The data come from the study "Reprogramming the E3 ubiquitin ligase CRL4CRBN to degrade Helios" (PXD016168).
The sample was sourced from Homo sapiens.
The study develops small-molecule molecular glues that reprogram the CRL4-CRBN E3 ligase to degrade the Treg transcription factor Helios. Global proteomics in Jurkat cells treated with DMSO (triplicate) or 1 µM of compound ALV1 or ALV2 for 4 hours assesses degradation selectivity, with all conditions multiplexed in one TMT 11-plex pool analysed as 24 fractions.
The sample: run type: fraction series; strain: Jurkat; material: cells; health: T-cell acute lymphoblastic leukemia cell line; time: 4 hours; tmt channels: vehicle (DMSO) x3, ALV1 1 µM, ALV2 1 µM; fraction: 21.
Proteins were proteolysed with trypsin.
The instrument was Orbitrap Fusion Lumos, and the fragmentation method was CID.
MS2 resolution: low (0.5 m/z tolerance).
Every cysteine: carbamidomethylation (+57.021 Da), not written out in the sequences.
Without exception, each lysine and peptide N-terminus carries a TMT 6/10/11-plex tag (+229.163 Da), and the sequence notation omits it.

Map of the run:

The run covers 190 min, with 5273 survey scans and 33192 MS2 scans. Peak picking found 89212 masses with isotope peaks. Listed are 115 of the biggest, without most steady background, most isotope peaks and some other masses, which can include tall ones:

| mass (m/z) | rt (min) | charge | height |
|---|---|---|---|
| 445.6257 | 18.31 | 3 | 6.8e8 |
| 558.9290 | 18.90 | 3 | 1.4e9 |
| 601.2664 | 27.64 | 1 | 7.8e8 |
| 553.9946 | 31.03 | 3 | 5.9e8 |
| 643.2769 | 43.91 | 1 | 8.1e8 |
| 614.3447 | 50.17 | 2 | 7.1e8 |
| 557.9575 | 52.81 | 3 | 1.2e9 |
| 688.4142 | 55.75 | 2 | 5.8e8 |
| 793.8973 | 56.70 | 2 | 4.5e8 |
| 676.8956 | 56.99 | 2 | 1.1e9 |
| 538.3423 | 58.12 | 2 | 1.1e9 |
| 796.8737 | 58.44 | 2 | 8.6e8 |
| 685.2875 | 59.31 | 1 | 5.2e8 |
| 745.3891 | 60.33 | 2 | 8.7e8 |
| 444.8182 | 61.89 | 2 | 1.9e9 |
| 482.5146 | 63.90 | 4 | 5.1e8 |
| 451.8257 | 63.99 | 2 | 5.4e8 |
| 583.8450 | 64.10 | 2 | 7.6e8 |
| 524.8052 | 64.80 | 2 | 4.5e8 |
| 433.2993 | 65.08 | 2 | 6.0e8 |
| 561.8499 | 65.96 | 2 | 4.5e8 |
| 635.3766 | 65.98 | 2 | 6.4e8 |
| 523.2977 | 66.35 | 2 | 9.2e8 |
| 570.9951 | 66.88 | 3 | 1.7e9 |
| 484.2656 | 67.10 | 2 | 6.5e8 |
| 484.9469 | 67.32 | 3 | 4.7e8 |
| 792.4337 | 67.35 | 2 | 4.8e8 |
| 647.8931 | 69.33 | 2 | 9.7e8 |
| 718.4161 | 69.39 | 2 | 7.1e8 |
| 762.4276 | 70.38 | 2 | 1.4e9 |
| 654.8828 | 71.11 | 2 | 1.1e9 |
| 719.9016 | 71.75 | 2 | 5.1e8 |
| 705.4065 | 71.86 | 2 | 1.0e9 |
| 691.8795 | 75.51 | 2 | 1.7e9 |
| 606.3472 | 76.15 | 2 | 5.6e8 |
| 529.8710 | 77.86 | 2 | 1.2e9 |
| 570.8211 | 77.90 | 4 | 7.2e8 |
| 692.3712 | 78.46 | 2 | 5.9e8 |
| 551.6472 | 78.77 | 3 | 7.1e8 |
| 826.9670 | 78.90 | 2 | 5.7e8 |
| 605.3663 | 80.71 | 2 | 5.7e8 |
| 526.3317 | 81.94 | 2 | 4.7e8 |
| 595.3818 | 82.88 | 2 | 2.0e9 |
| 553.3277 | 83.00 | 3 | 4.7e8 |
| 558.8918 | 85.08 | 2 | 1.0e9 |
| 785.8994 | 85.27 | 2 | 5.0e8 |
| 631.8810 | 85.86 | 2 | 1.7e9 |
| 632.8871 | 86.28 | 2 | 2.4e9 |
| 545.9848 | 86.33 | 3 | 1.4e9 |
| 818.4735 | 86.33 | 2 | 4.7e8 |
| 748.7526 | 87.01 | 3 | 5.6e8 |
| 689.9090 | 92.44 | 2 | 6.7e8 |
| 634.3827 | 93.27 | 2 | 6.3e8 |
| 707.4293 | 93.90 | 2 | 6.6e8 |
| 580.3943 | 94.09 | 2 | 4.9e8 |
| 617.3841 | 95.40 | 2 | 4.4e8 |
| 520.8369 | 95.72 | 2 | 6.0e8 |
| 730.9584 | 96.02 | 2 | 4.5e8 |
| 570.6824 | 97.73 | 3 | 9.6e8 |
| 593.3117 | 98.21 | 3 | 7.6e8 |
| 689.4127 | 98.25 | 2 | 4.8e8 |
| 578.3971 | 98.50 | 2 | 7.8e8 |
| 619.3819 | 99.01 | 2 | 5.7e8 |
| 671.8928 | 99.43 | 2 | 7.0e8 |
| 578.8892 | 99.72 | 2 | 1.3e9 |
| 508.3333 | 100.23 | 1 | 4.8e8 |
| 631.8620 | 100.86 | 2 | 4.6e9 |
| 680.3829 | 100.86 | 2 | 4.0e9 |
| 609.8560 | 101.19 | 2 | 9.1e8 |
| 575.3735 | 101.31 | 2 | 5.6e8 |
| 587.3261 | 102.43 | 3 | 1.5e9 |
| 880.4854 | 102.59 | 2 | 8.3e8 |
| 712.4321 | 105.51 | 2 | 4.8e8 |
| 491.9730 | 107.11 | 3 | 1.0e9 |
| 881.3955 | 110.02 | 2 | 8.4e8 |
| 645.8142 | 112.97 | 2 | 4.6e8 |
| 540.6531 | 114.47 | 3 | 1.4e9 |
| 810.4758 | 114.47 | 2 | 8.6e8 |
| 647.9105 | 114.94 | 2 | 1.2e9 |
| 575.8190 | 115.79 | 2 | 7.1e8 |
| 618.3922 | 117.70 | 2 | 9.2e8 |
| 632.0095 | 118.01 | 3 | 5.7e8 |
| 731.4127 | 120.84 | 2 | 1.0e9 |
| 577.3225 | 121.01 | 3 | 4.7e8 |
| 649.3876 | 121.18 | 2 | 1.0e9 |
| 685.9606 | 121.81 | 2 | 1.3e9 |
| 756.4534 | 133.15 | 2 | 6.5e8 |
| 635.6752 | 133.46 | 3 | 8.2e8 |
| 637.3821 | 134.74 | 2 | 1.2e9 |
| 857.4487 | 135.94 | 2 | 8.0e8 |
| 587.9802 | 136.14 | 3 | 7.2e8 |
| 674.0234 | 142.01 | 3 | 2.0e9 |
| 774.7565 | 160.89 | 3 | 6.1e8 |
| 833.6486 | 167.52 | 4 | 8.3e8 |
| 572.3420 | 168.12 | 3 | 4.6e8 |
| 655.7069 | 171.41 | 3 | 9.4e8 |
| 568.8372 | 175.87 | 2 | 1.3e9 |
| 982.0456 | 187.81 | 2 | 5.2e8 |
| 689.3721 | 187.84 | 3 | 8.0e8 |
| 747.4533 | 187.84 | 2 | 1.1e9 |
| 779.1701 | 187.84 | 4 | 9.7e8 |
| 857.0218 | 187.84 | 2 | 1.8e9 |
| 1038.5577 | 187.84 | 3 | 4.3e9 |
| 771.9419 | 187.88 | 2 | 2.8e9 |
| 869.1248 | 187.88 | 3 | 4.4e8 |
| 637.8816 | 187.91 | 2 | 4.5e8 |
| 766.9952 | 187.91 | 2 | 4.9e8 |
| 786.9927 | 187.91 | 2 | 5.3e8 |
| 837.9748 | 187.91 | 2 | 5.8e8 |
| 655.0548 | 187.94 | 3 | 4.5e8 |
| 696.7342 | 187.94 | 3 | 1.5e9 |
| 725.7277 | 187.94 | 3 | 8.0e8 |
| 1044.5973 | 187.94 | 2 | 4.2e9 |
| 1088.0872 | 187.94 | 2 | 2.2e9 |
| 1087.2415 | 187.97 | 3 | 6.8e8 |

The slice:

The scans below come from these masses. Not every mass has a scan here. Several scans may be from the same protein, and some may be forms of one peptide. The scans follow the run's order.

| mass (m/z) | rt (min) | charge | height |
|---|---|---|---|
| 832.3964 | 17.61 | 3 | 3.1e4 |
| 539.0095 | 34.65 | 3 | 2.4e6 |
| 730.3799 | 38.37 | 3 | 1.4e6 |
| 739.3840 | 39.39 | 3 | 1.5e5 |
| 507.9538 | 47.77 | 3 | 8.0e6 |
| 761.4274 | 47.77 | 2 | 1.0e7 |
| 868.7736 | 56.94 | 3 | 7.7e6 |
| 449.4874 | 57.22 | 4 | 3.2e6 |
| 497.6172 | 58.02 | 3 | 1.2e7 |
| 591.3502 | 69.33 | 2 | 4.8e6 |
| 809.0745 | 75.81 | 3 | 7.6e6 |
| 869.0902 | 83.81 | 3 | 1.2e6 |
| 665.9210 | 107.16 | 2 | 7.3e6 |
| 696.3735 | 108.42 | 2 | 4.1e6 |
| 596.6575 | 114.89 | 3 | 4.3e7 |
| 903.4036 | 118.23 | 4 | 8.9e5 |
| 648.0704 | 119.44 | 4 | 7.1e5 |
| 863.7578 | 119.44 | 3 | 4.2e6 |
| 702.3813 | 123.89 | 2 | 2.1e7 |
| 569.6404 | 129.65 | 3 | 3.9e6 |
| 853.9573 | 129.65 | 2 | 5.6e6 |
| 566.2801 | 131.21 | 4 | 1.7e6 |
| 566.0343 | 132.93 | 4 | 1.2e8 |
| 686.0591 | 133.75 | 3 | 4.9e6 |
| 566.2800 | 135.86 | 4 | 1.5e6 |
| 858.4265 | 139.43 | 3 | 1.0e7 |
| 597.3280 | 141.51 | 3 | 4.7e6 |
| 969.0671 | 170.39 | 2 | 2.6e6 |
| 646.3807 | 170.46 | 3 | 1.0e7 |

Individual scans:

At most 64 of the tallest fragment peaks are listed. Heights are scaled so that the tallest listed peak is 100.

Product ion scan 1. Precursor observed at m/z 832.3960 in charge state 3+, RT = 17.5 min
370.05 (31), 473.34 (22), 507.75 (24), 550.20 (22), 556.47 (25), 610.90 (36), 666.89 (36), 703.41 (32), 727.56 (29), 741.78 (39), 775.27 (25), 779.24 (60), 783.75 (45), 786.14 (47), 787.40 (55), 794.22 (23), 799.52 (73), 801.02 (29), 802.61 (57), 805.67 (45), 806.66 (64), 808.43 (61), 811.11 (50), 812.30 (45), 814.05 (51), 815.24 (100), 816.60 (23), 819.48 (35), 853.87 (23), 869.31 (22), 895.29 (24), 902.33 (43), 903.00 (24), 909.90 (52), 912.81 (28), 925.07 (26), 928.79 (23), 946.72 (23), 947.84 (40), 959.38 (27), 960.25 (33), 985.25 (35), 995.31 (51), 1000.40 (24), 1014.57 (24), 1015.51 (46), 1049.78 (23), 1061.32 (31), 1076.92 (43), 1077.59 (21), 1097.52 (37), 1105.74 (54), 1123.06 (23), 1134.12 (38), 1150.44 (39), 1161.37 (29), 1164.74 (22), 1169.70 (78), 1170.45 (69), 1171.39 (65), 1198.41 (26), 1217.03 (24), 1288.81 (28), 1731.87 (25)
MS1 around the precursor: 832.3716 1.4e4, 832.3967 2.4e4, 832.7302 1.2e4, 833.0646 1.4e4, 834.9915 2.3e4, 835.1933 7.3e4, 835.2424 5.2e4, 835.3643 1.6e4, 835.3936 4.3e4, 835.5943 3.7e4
Best hit: not identified

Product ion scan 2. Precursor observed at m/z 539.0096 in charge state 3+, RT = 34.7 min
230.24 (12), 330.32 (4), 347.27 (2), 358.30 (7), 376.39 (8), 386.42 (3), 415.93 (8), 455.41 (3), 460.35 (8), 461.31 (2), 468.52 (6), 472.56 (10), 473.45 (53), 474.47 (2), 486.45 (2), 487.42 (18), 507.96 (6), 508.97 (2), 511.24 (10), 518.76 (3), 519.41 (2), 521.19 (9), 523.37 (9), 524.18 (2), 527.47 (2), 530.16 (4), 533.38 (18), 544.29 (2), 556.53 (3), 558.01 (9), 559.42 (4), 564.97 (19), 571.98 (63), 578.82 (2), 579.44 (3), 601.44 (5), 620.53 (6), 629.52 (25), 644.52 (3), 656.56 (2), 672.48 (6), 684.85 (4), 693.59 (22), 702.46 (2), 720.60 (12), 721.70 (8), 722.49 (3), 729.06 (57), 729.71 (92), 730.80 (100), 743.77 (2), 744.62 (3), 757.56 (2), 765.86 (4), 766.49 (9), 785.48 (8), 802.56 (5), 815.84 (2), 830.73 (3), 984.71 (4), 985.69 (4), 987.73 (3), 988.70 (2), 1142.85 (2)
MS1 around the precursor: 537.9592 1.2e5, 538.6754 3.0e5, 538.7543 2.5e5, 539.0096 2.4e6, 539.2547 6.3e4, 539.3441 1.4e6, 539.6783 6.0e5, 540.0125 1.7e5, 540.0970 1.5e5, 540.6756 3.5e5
Best hit: QENALKPK
Conf.: very high, 99%
Lower-ranked matches: -
Assignments: 330.32 = a1; 358.30 = b1; 376.39 = y1; 415.93 = y3^2; 455.41 = y2-H2O; 472.56 = y4^2; 473.45 = y2; 474.47 = y2+i; 487.42 = b2; 507.96 = y5^2; 533.38 = p-H2O^3; 564.97 = y6^2; 571.98 = b6^2; 601.44 = b3; 629.52 = y7^2; 672.48 = b4; 785.48 = b5; 830.73 = y3; 1142.85 = b6

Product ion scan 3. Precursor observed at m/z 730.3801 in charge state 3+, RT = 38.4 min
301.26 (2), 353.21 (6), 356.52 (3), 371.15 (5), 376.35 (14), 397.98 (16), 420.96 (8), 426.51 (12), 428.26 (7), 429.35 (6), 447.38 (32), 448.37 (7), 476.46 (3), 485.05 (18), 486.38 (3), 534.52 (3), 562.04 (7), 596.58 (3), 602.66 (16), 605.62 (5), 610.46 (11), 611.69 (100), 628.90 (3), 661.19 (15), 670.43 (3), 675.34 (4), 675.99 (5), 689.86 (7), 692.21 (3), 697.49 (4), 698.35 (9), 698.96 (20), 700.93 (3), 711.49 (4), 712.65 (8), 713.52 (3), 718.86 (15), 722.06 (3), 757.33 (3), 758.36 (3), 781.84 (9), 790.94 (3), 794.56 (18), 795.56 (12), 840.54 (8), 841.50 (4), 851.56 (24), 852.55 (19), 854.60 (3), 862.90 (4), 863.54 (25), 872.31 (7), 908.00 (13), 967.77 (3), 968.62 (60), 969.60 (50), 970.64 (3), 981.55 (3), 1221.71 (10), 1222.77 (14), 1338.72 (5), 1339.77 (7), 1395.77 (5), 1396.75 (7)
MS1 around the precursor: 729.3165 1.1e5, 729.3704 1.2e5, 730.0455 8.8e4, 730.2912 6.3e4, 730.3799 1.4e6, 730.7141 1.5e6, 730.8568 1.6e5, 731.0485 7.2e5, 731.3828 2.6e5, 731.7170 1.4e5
Best hit: AQGPQQ(deam)QPGSEGPSYAK
Conf.: low, 55%
Lower-ranked matches: AQGPQ(deam)QQPGSEGPSYAK, low, 40%
Assignments, assuming the first: 301.26 = b1; 376.35 = y1; 397.98 = y5^2; 426.51 = y6^2; 447.38 = y2; 448.37 = y2+i; 485.05 = b7^2; 486.38 = b3; 534.52 = y8^2; 562.04 = b9^2; 605.62 = b10^2; 610.46 = y3; 611.69 = y10^2; 661.19 = b11-H2O^2; 675.34 = y11^2; 697.49 = y4; 698.35 = b12^2; 711.49 = b5; 794.56 = y5; 795.56 = y5+i; 840.54 = b6; 841.50 = b6+i; 851.56 = y6; 968.62 = b7; 1221.71 = y10; 1338.72 = b11; 1395.77 = b12

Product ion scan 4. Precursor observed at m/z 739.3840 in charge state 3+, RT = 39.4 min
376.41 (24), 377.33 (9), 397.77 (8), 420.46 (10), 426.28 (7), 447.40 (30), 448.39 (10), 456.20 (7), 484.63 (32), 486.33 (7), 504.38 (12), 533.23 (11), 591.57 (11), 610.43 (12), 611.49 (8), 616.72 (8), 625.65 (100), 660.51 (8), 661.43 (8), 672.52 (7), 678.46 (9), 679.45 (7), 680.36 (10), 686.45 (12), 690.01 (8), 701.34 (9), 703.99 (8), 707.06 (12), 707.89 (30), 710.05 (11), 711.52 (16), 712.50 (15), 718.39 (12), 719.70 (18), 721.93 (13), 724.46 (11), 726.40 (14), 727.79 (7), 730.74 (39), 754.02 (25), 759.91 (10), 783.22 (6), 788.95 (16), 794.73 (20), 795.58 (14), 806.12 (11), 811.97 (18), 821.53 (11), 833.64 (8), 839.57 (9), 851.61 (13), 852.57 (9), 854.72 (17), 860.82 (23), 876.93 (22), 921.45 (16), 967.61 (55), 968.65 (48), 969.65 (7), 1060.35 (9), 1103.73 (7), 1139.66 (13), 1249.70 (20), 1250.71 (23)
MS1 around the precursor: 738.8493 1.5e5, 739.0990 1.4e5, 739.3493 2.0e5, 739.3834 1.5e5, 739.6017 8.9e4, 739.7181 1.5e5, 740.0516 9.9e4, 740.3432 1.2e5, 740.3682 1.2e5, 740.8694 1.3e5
Best hit: AQGPQQQPGS(fo)EGPSYAK
Conf.: high, 85%
Lower-ranked matches: -
Assignments: 376.41 = y1; 377.33 = y1+i; 426.28 = y6^2; 447.40 = y2; 448.39 = y2+i; 484.63 = b7^2; 486.33 = b3; 533.23 = b8^2; 610.43 = y3; 625.65 = y10^2; 711.52 = b5; 821.53 = b6-H2O; 833.64 = y6-H2O; 839.57 = b6; 851.61 = y6; 852.57 = y6+i; 967.61 = b7; 1103.73 = b9-H2O; 1249.70 = y10

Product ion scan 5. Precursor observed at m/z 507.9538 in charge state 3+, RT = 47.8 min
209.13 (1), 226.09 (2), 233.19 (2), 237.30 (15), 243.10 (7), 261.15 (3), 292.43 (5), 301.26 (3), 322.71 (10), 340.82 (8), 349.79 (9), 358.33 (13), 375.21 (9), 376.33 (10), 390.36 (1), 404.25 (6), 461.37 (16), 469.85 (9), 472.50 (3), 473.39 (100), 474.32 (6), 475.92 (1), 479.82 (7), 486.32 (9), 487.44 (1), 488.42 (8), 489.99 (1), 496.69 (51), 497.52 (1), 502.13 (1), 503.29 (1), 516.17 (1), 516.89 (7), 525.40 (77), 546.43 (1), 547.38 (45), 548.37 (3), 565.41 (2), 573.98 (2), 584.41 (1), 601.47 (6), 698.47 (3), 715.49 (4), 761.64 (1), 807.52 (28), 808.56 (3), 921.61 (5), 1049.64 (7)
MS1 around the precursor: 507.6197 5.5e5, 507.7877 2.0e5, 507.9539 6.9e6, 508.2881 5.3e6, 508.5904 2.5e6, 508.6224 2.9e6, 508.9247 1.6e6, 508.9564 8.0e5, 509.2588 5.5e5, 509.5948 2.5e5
Best hit: GPYPYNQPK
Conf.: very high, 99%
Lower-ranked matches: -
Assignments: 237.30 = y2^2; 301.26 = y3^2; 322.71 = b4^2; 358.33 = y4^2 or y1-H2O; 376.33 = y1; 404.25 = b5^2; 461.37 = b6^2; 473.39 = y2; 474.32 = y2+i; 488.42 = y6^2; 525.40 = b7^2; 547.38 = b3; 548.37 = b3+i; 573.98 = b8^2; 601.47 = y3; 698.47 = y4-NH3; 715.49 = y4; 807.52 = b5; 808.56 = b5+i; 921.61 = b6; 1049.64 = b7

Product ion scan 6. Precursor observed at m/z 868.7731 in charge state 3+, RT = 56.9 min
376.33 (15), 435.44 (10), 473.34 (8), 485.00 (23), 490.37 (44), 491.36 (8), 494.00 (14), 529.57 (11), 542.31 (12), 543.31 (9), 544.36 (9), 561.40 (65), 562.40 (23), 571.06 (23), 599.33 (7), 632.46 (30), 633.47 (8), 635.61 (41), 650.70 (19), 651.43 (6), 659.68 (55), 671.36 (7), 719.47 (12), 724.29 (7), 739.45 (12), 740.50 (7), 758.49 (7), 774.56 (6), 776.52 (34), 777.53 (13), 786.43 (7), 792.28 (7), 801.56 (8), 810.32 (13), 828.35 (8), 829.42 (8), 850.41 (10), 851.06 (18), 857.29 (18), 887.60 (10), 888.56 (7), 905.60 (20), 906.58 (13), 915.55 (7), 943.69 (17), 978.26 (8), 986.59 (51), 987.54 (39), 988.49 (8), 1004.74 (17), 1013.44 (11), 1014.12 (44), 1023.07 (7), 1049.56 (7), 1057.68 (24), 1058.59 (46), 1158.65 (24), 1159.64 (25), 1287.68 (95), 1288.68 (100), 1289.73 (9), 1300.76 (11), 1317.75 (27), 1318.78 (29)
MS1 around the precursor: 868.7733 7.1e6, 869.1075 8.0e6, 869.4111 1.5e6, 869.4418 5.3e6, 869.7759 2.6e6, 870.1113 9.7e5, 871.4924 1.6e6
Best hit: EPSQDTVATEPSEVEGSAANK
Conf.: very high, 99%
Lower-ranked matches: -
Assignments: 376.33 = y1; 473.34 = y2-NH3; 490.37 = y2; 491.36 = y2+i; 494.00 = b7^2 or y8-H2O^2; 561.40 = y3; 562.40 = y3+i; 632.46 = y4; 633.47 = y4+i; 635.61 = b10-H2O^2; 659.68 = y11^2; 671.36 = b4; 719.47 = y5; 774.56 = y13^2; 776.52 = y6; 777.53 = y6+i; 786.43 = b5; 810.32 = y14^2; 850.41 = b14^2 or y15-H2O^2; 887.60 = b6 or y7-H2O; 905.60 = y7; 906.58 = y7+i; 943.69 = b16^2; 978.26 = b17-H2O^2; 986.59 = b7; 987.54 = b7+i; 1004.74 = y8; 1057.68 = b8; 1158.65 = b9; 1287.68 = b10; 1300.76 = y11-NH3; 1317.75 = y11

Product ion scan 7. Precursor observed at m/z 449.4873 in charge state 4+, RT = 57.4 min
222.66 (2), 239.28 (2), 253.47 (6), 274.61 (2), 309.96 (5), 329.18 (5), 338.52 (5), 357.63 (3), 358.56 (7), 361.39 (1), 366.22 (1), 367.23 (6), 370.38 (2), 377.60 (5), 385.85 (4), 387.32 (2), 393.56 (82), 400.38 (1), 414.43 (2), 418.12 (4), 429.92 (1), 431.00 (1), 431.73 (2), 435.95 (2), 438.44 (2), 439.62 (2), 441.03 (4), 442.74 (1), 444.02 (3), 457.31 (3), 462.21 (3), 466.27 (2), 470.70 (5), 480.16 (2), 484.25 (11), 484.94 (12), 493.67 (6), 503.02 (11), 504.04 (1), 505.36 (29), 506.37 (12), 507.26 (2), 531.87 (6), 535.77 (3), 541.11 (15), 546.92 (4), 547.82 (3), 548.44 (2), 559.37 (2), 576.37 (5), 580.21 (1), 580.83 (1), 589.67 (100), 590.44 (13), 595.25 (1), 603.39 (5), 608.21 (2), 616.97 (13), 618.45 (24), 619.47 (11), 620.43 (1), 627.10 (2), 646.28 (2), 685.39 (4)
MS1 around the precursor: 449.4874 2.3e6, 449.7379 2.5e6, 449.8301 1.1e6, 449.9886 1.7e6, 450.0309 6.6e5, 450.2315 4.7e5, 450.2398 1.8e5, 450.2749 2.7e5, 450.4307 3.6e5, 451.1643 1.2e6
Best hit: FQLPISSHCHPSR
Conf.: moderate, 80%
Lower-ranked matches: -
Assignments: 393.56 = y10^3; 484.25 = y8^2; 505.36 = b2; 506.37 = b2+i; 541.11 = y9^2 or b12^3; 589.67 = y10^2; 618.45 = b3; 619.47 = b3+i

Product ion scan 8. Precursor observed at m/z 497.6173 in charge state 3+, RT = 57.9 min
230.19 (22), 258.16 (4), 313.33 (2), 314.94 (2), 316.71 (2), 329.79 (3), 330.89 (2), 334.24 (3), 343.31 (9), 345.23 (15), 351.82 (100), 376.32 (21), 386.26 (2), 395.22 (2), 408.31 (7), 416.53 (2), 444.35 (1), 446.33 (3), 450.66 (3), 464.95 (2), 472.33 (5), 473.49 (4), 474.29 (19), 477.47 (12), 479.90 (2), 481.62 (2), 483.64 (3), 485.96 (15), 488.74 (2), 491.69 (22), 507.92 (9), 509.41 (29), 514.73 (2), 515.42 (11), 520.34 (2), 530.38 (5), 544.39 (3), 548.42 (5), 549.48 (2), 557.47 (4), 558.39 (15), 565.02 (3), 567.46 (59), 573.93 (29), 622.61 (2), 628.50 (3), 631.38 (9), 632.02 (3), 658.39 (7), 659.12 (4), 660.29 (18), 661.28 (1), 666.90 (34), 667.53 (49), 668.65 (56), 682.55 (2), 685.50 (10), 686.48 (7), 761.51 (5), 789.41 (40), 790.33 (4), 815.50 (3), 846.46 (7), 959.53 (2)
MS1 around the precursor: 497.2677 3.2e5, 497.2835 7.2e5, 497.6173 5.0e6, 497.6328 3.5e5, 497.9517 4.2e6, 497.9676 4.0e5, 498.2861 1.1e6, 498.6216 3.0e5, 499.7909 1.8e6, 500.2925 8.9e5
Best hit: DEWEGLRK
Conf.: very high, 99%
Lower-ranked matches: -
Assignments: 345.23 = b1; 351.82 = y4^2; 376.32 = y1; 395.22 = b4^2; 416.53 = y5^2; 446.33 = a2; 474.29 = b2; 491.69 = p-H2O^3; 509.41 = y6^2; 515.42 = y2-NH3; 558.39 = b7^2; 573.93 = y7^2; 628.50 = y3-NH3; 660.29 = b3; 661.28 = b3+i; 685.50 = y4-NH3; 789.41 = b4; 790.33 = b4+i; 846.46 = b5; 959.53 = b6

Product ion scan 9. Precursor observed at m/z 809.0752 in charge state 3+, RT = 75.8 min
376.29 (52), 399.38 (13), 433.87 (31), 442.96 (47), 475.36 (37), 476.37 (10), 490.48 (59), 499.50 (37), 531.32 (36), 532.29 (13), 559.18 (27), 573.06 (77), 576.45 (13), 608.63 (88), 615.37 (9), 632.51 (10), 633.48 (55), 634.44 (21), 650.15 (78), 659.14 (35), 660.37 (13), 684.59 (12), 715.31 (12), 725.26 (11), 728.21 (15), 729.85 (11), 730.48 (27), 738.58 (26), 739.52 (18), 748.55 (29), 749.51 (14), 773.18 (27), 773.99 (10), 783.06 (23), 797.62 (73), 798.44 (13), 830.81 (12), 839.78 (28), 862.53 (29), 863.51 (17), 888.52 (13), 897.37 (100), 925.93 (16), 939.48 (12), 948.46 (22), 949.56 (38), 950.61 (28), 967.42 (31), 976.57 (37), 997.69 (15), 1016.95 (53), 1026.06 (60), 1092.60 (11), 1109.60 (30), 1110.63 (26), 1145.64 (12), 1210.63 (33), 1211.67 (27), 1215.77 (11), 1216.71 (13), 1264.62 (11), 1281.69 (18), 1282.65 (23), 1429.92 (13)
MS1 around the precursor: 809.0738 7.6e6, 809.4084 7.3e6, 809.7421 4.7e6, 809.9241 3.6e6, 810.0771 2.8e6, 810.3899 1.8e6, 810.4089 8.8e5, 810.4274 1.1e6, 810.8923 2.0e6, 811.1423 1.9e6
Best hit: VSDEHSLFATCSNDGTVK
Conf.: very high, 99%
Lower-ranked matches: -
Assignments: 376.29 = y1; 399.38 = b5^2; 442.96 = b6^2; 475.36 = y2; 476.37 = y2+i; 499.50 = b7^2; 531.32 = b3; 532.29 = b3+i; 573.06 = b8^2; 576.45 = y3; 608.63 = b9^2; 633.48 = y4; 634.44 = y4+i; 659.14 = b10^2; 715.31 = y11^2; 729.85 = b11-H2O^2; 748.55 = y5; 749.51 = y5+i; 839.78 = b13^2; 862.53 = y6; 863.51 = y6+i; 897.37 = b14^2; 948.46 = y15^2; 949.56 = y7; 950.61 = y7+i; 997.69 = b7; 1092.60 = y8-NH3; 1109.60 = y8; 1110.63 = y8+i; 1210.63 = y9; 1211.67 = y9+i; 1215.77 = b9; 1264.62 = y10-NH3; 1281.69 = y10

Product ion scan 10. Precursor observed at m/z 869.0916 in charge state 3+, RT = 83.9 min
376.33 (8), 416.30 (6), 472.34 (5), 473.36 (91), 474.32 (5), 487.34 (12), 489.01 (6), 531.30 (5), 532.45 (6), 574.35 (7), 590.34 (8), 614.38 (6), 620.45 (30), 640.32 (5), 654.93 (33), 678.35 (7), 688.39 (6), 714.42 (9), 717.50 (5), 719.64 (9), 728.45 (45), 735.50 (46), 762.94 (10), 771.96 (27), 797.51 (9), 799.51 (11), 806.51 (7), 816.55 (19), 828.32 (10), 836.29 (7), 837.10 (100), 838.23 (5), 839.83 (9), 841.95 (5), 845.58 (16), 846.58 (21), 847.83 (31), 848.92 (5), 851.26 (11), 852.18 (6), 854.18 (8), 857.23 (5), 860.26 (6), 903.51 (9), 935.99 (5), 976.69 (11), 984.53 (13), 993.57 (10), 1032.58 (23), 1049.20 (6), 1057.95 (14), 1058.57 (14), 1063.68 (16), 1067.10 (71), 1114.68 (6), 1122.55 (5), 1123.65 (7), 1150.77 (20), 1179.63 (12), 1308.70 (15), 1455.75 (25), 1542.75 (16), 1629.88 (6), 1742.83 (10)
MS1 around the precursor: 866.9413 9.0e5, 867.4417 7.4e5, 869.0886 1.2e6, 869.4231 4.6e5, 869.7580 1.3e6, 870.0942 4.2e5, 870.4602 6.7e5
Best hit: SVASNQSEM(ox)EFSSLQDM(ox)PK
Conf.: very high, 99%
Lower-ranked matches: -
Assignments: 376.33 = y1; 416.30 = b2; 473.36 = y2; 474.32 = y2+i; 487.34 = b3; 489.01 = y6^2; 532.45 = y7^2; 574.35 = b4; 590.34 = b9^2; 620.45 = y3; 654.93 = b10^2; 688.39 = b5; 717.50 = y4-H2O; 719.64 = b11-H2O^2; 728.45 = b11^2; 735.50 = y4; 762.94 = b12-H2O^2; 771.96 = b12^2; 799.51 = b6-NH3; 806.51 = b13-H2O^2; 816.55 = b6; 845.58 = y5-H2O; 846.58 = y5-NH3; 903.51 = b7; 935.99 = b15^2; 976.69 = y6; 984.53 = b16-H2O^2; 993.57 = b16^2; 1032.58 = b8; 1057.95 = b17-H2O^2; 1063.68 = y7; 1067.10 = b17^2; 1150.77 = y8; 1179.63 = b9; 1308.70 = b10; 1455.75 = b11; 1542.75 = b12; 1629.88 = b13; 1742.83 = b14

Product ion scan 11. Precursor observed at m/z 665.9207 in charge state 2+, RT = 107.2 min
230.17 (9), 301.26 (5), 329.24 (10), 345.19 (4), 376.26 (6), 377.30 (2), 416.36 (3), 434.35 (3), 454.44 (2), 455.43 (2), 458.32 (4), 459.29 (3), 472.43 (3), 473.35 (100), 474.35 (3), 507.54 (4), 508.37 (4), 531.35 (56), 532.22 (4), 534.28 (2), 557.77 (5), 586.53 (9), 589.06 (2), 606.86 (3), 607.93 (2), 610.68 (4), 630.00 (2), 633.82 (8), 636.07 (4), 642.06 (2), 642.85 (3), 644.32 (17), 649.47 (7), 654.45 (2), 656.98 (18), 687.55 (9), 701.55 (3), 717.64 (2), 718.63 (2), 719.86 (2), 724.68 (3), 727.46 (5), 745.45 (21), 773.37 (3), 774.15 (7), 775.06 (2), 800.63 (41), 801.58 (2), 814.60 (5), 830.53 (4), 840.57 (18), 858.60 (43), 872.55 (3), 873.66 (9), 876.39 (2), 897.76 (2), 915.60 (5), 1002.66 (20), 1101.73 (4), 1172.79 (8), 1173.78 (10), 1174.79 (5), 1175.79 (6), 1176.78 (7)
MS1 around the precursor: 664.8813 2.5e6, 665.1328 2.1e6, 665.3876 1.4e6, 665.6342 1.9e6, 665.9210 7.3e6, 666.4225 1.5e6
Best hit: VSDLTIPK
Conf.: very high, 99%
Lower-ranked matches: -
Assignments: 301.26 = a1; 329.24 = b1; 376.26 = y1; 377.30 = y1+i; 416.36 = b2; 458.32 = y6^2; 473.35 = y2; 474.35 = y2+i; 531.35 = b3; 532.22 = b3+i; 586.53 = y3; 644.32 = b4; 656.98 = p-H2O^2; 687.55 = y4; 727.46 = b5-H2O; 745.45 = b5; 800.63 = y5; 801.58 = y5+i; 830.53 = a6; 840.57 = b6-H2O; 858.60 = b6; 915.60 = y6; 1002.66 = y7

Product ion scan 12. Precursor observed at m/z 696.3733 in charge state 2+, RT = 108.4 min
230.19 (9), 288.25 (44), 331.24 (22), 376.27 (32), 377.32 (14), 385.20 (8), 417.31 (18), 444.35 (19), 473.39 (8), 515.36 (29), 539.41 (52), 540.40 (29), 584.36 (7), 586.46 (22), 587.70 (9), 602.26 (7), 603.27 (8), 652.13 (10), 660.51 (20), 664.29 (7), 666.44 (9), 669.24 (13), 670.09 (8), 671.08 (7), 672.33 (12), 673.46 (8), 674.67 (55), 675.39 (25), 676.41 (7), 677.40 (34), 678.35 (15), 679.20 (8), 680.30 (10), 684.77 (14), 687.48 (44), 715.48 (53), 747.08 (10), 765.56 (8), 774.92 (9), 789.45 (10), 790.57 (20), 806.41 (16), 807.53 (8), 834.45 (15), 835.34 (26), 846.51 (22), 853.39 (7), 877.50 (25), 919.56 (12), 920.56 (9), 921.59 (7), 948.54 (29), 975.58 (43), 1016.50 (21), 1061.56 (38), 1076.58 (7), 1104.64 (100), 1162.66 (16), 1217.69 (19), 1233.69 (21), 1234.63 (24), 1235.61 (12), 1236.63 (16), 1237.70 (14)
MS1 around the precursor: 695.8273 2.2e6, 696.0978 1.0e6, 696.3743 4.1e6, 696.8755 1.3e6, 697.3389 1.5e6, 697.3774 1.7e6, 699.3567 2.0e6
Best hit: TLAAEMQ(deam)ELR
Conf.: very high, 99%
Lower-ranked matches: -
Assignments: 288.25 = y2; 331.24 = b1; 417.31 = y3; 444.35 = b2; 515.36 = b3; 586.46 = b4; 677.40 = y5; 678.35 = y5+i; 687.48 = p-H2O^2; 715.48 = b5; 806.41 = y6; 807.53 = y6+i; 846.51 = b6; 877.50 = y7; 948.54 = y8; 975.58 = b7; 1061.56 = y9; 1076.58 = a8; 1104.64 = b8; 1217.69 = b9

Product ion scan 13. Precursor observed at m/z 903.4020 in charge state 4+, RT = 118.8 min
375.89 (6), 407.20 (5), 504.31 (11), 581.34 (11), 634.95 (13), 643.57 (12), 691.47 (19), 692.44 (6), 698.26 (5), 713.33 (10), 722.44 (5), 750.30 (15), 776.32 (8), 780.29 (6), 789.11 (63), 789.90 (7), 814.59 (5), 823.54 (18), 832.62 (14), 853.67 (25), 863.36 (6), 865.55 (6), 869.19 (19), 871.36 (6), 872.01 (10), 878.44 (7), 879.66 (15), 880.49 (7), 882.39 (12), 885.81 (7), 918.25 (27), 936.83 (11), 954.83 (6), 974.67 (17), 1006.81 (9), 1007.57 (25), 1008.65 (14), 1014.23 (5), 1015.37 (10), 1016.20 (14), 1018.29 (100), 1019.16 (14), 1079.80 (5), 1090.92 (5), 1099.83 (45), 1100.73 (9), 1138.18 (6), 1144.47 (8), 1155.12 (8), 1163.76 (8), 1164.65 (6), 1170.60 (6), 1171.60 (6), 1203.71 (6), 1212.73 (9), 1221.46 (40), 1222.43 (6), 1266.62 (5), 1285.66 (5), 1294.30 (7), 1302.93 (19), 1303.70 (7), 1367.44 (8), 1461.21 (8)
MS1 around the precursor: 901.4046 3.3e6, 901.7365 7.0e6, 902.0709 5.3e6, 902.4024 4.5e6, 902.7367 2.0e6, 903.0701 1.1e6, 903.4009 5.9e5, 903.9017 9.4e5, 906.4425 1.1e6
Best hit: GTCSDQEYDQYSLEDEEEFDHLPPPQPR
Conf.: high, 90%
Lower-ranked matches: -
Assignments: 504.31 = b7^2; 643.57 = b9^2; 691.47 = y6; 692.44 = y6+i; 750.30 = b5; 789.11 = b11^2; 814.59 = y20^3; 832.62 = b12^2; 853.67 = y14^2; 869.19 = y21^3; 878.44 = b6; 918.25 = y15^2; 974.67 = y16^2; 1007.57 = b7; 1008.65 = b7+i; 1018.29 = y17^2; 1099.83 = y18^2; 1163.76 = y19^2; 1170.60 = b8; 1203.71 = y10; 1221.46 = y20^2; 1285.66 = b9; 1302.93 = y21^2; 1367.44 = y22^2

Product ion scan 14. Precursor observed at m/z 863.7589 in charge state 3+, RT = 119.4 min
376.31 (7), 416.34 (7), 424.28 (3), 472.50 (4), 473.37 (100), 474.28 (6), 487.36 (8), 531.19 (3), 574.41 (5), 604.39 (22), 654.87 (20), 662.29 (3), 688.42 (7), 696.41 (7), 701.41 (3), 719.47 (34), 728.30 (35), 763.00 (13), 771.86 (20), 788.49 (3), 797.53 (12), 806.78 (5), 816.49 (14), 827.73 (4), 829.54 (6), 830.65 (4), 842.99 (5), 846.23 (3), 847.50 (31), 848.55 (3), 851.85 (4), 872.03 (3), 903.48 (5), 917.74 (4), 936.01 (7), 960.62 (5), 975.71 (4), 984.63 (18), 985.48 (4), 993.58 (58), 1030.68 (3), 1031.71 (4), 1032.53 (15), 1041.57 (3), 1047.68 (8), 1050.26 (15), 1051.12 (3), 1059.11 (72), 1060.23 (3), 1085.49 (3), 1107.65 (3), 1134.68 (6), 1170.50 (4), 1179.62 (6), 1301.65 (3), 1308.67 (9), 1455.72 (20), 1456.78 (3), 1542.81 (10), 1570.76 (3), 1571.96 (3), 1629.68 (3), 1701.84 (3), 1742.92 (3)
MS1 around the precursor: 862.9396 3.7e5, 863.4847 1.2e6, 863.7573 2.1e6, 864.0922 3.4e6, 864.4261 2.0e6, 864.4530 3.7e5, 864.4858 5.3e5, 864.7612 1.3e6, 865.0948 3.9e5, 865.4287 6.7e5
Against scan 10, this peptide measures about 16.00 Da lighter. Recurring here: that scan's b12, b12^2, b13, b14, b15^2, b16^2, y1 and y2. Shifted by that mass, divided by the ion's charge: that scan's b17^2 to 1059.11, y3 to 604.39, y4 to 719.47, y6 to 960.62, y7 to 1047.68.
Best hit: SVASNQSEM(ox)EFSSLQDMPK
Conf.: very high, 99%
Lower-ranked matches: -
Assignments: 376.31 = y1; 416.34 = b2; 424.28 = y5^2; 473.37 = y2; 474.28 = y2+i; 487.36 = b3; 574.41 = b4; 604.39 = y3; 654.87 = b10^2; 688.42 = b5; 701.41 = y4-H2O; 719.47 = y4; 728.30 = b11^2; 763.00 = b12-H2O^2; 771.86 = b12^2; 788.49 = a6; 816.49 = b6; 829.54 = y5-H2O; 847.50 = y5; 848.55 = y5+i; 872.03 = b14^2; 903.48 = b7; 936.01 = b15^2; 960.62 = y6; 984.63 = b16-H2O^2; 993.58 = b16^2; 1030.68 = y7-NH3; 1032.53 = b8; 1047.68 = y7; 1050.26 = b17-H2O^2; 1059.11 = b17^2; 1107.65 = b18^2; 1134.68 = y8; 1179.62 = b9; 1308.67 = b10; 1455.72 = b11; 1456.78 = b11+i; 1542.81 = b12; 1629.68 = b13; 1742.92 = b14

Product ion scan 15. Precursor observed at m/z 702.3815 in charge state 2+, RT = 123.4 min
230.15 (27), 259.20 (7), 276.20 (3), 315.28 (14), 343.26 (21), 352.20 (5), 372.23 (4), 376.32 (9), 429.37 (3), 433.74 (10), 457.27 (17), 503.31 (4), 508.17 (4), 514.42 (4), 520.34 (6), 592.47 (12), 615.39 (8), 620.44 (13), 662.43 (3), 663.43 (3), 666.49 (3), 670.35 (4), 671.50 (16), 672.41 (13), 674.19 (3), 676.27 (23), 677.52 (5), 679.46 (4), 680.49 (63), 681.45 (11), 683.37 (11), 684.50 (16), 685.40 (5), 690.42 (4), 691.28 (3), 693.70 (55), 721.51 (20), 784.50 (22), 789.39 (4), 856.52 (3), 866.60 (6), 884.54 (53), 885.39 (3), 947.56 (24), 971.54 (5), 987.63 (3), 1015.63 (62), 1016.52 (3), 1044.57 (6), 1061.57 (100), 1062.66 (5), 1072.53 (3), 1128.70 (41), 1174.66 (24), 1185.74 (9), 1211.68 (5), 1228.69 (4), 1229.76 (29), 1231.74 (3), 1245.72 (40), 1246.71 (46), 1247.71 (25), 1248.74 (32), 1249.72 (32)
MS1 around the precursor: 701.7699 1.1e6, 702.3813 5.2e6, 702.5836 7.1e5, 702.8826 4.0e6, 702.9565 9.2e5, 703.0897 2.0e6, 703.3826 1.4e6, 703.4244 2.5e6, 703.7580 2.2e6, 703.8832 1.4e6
Best hit: INYTYMLTR
Conf.: very high, 99%
Lower-ranked matches: -
Assignments: 259.20 = y2-NH3; 276.20 = y2; 315.28 = a1; 343.26 = b1; 372.23 = y3-NH3; 429.37 = a2; 457.27 = b2; 503.31 = y4-NH3; 520.34 = y4; 592.47 = a3; 620.44 = b3; 666.49 = y5-NH3; 683.37 = y5; 693.70 = p-H2O^2; 721.51 = b4; 784.50 = y6; 856.52 = a5; 866.60 = b5-H2O; 884.54 = b5; 885.39 = b5+i; 947.56 = y7; 987.63 = a6; 1015.63 = b6; 1016.52 = b6+i; 1044.57 = y8-NH3; 1061.57 = y8; 1062.66 = y8+i; 1128.70 = b7; 1211.68 = b8-H2O; 1229.76 = b8

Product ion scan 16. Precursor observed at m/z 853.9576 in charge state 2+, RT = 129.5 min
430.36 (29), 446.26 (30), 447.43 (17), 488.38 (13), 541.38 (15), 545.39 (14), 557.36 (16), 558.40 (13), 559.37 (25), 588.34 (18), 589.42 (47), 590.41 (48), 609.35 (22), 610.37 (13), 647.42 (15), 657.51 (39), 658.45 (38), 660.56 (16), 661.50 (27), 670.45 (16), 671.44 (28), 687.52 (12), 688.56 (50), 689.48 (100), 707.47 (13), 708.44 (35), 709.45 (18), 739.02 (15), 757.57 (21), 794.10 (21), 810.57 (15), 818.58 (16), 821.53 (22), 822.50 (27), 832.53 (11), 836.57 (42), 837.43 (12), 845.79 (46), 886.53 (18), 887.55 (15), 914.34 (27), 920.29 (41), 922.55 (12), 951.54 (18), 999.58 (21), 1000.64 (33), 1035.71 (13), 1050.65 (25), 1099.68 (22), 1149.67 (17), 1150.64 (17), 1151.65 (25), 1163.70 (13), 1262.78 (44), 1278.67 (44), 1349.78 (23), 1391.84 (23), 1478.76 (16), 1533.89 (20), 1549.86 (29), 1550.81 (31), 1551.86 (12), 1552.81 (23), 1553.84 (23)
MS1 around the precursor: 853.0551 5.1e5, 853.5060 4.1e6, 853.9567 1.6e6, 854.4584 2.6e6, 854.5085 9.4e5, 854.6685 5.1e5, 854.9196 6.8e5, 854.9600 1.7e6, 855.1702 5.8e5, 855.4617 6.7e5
Best hit: SEYVITNNPWVR
Conf.: high, 90%
Lower-ranked matches: -
Assignments: 446.26 = b2; 557.36 = y4; 609.35 = b3; 671.44 = y5; 708.44 = b4; 709.45 = b4+i; 821.53 = b5; 886.53 = y7; 922.55 = b6; 999.58 = y8

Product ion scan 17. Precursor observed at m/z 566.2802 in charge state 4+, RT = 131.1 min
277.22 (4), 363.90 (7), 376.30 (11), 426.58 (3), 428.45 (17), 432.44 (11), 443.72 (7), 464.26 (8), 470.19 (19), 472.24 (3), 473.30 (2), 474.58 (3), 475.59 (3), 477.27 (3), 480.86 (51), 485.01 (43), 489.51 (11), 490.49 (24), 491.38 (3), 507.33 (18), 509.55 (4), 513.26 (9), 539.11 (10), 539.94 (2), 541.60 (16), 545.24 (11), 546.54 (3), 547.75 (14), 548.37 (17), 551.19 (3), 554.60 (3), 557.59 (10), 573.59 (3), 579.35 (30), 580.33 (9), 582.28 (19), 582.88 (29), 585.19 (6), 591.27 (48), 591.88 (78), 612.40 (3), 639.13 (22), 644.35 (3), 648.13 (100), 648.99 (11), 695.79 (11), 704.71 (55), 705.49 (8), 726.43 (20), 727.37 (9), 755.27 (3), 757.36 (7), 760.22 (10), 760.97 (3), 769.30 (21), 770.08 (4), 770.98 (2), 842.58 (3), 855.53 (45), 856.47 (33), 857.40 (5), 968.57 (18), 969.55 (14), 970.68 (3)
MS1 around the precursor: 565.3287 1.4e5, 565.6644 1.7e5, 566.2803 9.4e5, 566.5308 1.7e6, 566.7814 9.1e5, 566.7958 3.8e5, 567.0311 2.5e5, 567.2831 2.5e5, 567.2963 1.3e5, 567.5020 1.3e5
Best hit: SDFFELLSN(deam)HHLDSQSR
Conf.: high, 95%
Lower-ranked matches: -
Assignments: 428.45 = b5^2; 432.44 = y11^3 or b2; 470.19 = y12^3; 477.27 = y4; 485.01 = b6^2; 490.49 = y8^2; 513.26 = y13^3; 547.75 = y9^2; 579.35 = b3; 580.33 = b3+i; 582.28 = y10-H2O^2; 591.27 = y10^2; 648.13 = y11^2; 704.71 = y12^2; 726.43 = b4; 727.37 = b4+i; 769.30 = y13^2; 855.53 = b5; 968.57 = b6; 969.55 = b6+i

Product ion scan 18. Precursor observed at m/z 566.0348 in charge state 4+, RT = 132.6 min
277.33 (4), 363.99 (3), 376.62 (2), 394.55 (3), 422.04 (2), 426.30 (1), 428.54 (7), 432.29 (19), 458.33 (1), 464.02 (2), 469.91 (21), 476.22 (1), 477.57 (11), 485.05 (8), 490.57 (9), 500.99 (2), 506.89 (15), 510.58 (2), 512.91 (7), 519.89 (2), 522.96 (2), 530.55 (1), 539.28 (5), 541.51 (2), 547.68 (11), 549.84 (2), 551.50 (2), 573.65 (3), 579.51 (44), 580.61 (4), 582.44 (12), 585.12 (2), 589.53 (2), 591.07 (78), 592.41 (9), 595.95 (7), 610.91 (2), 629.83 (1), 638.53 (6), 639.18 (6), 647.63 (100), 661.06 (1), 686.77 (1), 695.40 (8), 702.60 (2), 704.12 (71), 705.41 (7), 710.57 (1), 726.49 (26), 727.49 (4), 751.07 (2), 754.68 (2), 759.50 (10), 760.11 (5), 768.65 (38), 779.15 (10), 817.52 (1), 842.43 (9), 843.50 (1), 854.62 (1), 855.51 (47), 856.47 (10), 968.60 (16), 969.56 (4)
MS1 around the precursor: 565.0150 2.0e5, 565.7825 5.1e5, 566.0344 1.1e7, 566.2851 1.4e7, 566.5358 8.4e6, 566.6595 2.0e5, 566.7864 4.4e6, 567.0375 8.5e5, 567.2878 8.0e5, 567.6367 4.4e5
Relative to scan 17, the neutral mass is about 0.98 Da lighter. Shared peaks include that scan's b5, b6, b6^2, y8^2, y9^2, y10^2, y11^2 and y12^3.
Best hit: SDFFELLSNHHLDSQSR
Conf.: very high, 99%
Lower-ranked matches: -
Assignments: 422.04 = y7^2; 432.29 = b2; 469.91 = y12^3; 485.05 = b6^2; 490.57 = y8^2; 547.68 = y9^2; 579.51 = b3; 580.61 = b3+i; 591.07 = y10^2; 592.41 = y5; 638.53 = y11-H2O^2; 647.63 = y11^2; 704.12 = y12^2; 705.41 = y6; 726.49 = b4; 727.49 = b4+i; 759.50 = y13-H2O^2; 768.65 = y13^2; 779.15 = b11^2; 842.43 = y7; 843.50 = y7+i; 855.51 = b5; 856.47 = b5+i; 968.60 = b6; 969.56 = b6+i

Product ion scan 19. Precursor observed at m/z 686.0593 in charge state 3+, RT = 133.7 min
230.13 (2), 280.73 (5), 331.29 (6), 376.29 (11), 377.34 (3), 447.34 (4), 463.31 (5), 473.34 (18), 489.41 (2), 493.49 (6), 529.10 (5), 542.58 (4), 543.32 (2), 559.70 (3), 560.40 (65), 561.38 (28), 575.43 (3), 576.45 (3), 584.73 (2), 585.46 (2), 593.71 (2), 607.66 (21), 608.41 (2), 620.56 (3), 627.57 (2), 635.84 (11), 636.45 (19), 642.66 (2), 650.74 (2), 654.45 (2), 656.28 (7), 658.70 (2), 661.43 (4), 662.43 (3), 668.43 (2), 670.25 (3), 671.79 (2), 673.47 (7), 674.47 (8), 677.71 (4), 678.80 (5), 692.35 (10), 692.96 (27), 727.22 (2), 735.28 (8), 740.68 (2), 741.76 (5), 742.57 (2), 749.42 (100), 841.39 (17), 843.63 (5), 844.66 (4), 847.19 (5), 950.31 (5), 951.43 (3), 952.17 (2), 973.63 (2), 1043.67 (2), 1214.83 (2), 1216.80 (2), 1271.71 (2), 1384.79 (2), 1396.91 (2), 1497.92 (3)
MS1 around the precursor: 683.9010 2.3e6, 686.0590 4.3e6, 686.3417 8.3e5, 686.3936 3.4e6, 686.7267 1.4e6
Best hit: CRDPINVEGLLPSK
Conf.: very high, 99%
Lower-ranked matches: -
Assignments: 280.73 = y3^2; 331.29 = b3^2; 376.29 = y1; 377.34 = y1+i; 463.31 = y2; 493.49 = b6^2; 560.40 = y3; 561.38 = y3+i; 607.66 = b8^2; 635.84 = b9^2; 661.43 = b3; 673.47 = y4; 692.35 = b10^2; 841.39 = b13^2; 843.63 = y6

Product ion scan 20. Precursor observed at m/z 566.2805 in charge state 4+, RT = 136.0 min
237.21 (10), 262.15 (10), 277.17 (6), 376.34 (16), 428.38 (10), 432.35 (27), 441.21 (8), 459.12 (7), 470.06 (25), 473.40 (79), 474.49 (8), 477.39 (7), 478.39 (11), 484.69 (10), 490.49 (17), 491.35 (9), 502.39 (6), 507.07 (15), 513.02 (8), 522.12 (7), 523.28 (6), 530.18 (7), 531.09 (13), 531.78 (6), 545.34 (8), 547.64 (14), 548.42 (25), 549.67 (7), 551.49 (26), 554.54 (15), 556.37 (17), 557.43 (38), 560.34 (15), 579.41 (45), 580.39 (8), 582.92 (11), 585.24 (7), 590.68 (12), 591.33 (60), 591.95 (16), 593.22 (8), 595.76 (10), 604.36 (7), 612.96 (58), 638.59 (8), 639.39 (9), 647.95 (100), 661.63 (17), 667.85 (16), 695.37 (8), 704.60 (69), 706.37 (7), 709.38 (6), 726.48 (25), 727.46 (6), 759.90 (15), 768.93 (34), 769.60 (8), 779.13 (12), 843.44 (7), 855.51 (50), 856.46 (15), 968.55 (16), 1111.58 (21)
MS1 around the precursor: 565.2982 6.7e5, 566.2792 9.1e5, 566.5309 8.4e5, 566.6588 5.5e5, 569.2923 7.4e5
The same precursor as scan 17, but 5 min later. A modification may sit on another residue here, which would move the fragments between the two sites. Recurring here: that scan's b4, b5, b6, y10^2, y11^2, y12^2, y12^3 and y13^2.
Best hit: SDFFELLSNHHLDSQ(deam)SR
Conf.: moderate, 70%
Lower-ranked matches: SDFFELLSN(deam)HHLDSQSR, very low, 10%
Assignments, assuming the first: 262.15 = y2; 432.35 = b2; 470.06 = y12^3; 478.39 = y4; 557.43 = b12^3; 579.41 = b3; 580.39 = b3+i; 591.33 = y10^2; 593.22 = y5; 595.76 = b13^3; 647.95 = y11^2; 667.85 = b15^3; 704.60 = y12^2; 706.37 = y6; 726.48 = b4; 727.46 = b4+i; 768.93 = y13^2; 779.13 = b11^2; 843.44 = y7; 855.51 = b5; 856.46 = b5+i; 968.55 = b6

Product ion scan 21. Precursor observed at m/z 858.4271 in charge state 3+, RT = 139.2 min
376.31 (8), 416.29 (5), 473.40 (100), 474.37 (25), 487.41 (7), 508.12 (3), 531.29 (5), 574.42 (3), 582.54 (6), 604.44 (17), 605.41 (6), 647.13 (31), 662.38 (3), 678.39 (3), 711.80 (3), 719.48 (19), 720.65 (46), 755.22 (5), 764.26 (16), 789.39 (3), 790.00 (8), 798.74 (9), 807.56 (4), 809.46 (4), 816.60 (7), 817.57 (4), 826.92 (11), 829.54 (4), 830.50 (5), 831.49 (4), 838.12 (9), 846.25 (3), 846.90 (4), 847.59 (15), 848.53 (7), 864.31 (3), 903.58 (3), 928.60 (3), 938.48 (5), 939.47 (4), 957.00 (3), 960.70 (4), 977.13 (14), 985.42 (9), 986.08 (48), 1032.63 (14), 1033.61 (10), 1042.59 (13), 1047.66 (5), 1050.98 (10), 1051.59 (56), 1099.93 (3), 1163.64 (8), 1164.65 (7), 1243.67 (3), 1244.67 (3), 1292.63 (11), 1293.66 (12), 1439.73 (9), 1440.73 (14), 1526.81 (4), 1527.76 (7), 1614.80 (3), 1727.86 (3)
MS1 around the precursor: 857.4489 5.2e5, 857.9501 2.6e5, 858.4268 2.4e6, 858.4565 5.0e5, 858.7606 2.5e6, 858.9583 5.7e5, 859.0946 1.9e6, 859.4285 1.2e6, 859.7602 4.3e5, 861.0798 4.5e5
Relative to scan 14, the neutral mass is about 16.00 Da lighter. The peaks in common include scan 14's b8, y1, y2, y3, y4, y5, y6 and y7. Moved by the same mass, divided by the ion's charge: that scan's b9 to 1163.64, b10 to 1292.63, b10^2 to 647.13, b11 to 1439.73, b11^2 to 720.65.
Best hit: SVASNQSEMEFSSLQDMPK
Conf.: very high, 99%
Lower-ranked matches: -
Assignments: 376.31 = y1; 416.29 = b2; 473.40 = y2; 474.37 = y2+i; 487.41 = b3; 574.42 = b4; 582.54 = b9^2; 604.44 = y3; 605.41 = y3+i; 647.13 = b10^2; 719.48 = y4; 720.65 = b11^2; 764.26 = b12^2; 807.56 = b13^2; 816.60 = b6; 817.57 = b6+i; 826.92 = y12-H2O^2; 829.54 = y5-H2O; 830.50 = y5-NH3; 847.59 = y5; 848.53 = y5+i; 903.58 = b7; 960.70 = y6; 985.42 = b16^2; 1032.63 = b8; 1033.61 = b8+i; 1047.66 = y7; 1050.98 = b17^2; 1163.64 = b9; 1164.65 = b9+i; 1292.63 = b10; 1293.66 = b10+i; 1439.73 = b11; 1526.81 = b12

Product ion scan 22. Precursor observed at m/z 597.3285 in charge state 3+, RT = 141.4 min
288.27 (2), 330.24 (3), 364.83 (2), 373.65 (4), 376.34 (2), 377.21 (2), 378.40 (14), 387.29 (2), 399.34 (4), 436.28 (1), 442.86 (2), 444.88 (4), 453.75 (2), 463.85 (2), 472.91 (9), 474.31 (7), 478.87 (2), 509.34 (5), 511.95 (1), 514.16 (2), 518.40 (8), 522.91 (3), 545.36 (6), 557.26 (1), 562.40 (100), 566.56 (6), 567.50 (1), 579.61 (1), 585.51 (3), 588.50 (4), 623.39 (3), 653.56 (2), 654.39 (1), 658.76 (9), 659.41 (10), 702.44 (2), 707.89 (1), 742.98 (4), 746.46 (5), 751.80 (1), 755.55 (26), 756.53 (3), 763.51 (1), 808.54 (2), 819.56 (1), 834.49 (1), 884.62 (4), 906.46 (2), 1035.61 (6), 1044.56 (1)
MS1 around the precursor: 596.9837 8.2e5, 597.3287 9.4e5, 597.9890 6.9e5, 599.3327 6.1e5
Best hit: SLSAASCEPLASVLR
Conf.: very high, 99%
Lower-ranked matches: -
Assignments: 378.40 = y7^2; 387.29 = y3; 444.88 = b7-H2O^2; 474.31 = y4; 509.34 = b8-H2O^2; 518.40 = b8^2; 522.91 = y9^2; 545.36 = y5; 566.56 = y10^2; 588.50 = b4; 623.39 = b10^2; 658.76 = b11^2; 659.41 = b5; 702.44 = b12^2; 742.98 = b13-H2O^2; 746.46 = b6; 755.55 = y7; 756.53 = y7+i; 808.54 = b14^2; 884.62 = y8; 1035.61 = b8

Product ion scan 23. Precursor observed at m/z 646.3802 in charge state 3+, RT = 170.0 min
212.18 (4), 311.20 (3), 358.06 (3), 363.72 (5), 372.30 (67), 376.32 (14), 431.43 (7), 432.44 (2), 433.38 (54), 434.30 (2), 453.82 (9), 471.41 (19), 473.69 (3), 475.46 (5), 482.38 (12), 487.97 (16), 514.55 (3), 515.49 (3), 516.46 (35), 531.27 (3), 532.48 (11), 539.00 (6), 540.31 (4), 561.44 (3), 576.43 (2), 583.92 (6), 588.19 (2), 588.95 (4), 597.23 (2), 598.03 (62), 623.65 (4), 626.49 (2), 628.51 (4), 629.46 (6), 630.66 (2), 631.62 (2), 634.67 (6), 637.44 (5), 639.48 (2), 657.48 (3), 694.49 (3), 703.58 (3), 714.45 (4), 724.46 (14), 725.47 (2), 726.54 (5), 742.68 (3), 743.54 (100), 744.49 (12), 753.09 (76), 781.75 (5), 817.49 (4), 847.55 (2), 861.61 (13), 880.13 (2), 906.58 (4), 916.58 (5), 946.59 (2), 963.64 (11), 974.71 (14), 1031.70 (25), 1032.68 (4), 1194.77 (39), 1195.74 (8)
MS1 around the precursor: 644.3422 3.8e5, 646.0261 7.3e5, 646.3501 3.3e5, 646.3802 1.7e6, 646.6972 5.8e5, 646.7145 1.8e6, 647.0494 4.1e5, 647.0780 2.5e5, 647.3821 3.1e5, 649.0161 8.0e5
Best hit: QISVGFIGYPNVGK
Conf.: very high, 99%
Lower-ranked matches: -
Assignments: 372.30 = y5^2; 376.32 = y1; 433.38 = y2; 434.30 = y2+i; 453.82 = y6^2; 471.41 = b2; 482.38 = y7^2; 487.97 = b7^2; 516.46 = b8^2; 532.48 = y3; 539.00 = y8^2; 588.95 = b9-H2O^2; 598.03 = b9^2; 628.51 = y4-H2O; 637.44 = b10-H2O^2; 639.48 = b4-H2O; 657.48 = b4; 694.49 = b11-H2O^2; 703.58 = b11^2; 714.45 = b5; 726.54 = y5-NH3; 743.54 = y5; 744.49 = y5+i; 753.09 = b12^2; 861.61 = b6; 906.58 = y6; 963.64 = y7; 974.71 = b7; 1031.70 = b8; 1032.68 = b8+i; 1194.77 = b9; 1195.74 = b9+i

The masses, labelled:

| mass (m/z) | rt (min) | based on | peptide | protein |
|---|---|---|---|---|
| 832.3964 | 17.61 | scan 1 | unknown | - |
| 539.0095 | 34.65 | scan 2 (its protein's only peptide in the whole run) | QENALKPK | MRPL52 (rests on one peptide) |
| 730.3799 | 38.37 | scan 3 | AQGPQQ(deam)QPGSEGPSYAK (site uncertain) | TIMM50 |
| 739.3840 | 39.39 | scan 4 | AQGPQQQPGS(fo)EGPSYAK | TIMM50 |
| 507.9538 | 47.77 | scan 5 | GPYPYNQPK | AQR |
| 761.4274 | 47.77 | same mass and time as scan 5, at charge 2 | GPYPYNQPK | AQR |
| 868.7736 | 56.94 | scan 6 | EPSQDTVATEPSEVEGSAANK | USP28 |
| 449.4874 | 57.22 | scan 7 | FQLPISSHCHPSR (uncertain) | PIK3R4, if the peptide is right |
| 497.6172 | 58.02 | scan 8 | DEWEGLRK | AQR |
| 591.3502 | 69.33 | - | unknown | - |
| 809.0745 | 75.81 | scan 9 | VSDEHSLFATCSNDGTVK | PIK3R4 |
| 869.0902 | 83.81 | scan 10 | SVASNQSEM(ox)EFSSLQDM(ox)PK | CCAR2 |
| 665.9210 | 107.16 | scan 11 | VSDLTIPK | PLEKHG2 |
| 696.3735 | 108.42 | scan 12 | TLAAEMQ(deam)ELR | CCAR2 |
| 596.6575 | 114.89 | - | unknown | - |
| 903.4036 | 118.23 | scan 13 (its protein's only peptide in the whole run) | GTCSDQEYDQYSLEDEEEFDHLPPPQPR | SLAIN1 (rests on one peptide) |
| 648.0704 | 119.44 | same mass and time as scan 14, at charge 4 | SVASNQSEM(ox)EFSSLQDMPK | CCAR2 |
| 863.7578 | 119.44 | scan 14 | SVASNQSEM(ox)EFSSLQDMPK | CCAR2 |
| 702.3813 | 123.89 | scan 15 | INYTYMLTR | NKRF |
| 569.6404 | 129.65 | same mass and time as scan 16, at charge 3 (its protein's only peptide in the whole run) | SEYVITNNPWVR | NBAS (rests on one peptide) |
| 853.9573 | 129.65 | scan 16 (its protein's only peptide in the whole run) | SEYVITNNPWVR | NBAS (rests on one peptide) |
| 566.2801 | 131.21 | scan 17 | SDFFELLSN(deam)HHLDSQSR | TCERG1 |
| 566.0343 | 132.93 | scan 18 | SDFFELLSNHHLDSQSR | TCERG1 |
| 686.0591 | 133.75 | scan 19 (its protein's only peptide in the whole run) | CRDPINVEGLLPSK | E2F6 (rests on one peptide) |
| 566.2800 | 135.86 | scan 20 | SDFFELLSNHHLDSQ(deam)SR (uncertain) | TCERG1, if the peptide is right |
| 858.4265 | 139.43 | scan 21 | SVASNQSEMEFSSLQDMPK | CCAR2 |
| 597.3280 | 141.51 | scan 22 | SLSAASCEPLASVLR | RNH1 |
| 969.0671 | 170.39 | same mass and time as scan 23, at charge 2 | QISVGFIGYPNVGK | GNL2 |
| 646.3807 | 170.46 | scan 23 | QISVGFIGYPNVGK | GNL2 |

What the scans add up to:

- Scans 5 and 8: 2 peptides of RNA helicase aquarius (AQR, O60306). These scans cover residues 551-558 and 788-796 of its 1485 residues.
- Scans 10, 12, 14 and 21: 2 peptides of Cell cycle and apoptosis regulator protein 2 (CCAR2, Q8N163). These scans cover residues 675-693 and 856-865 of its 923 residues.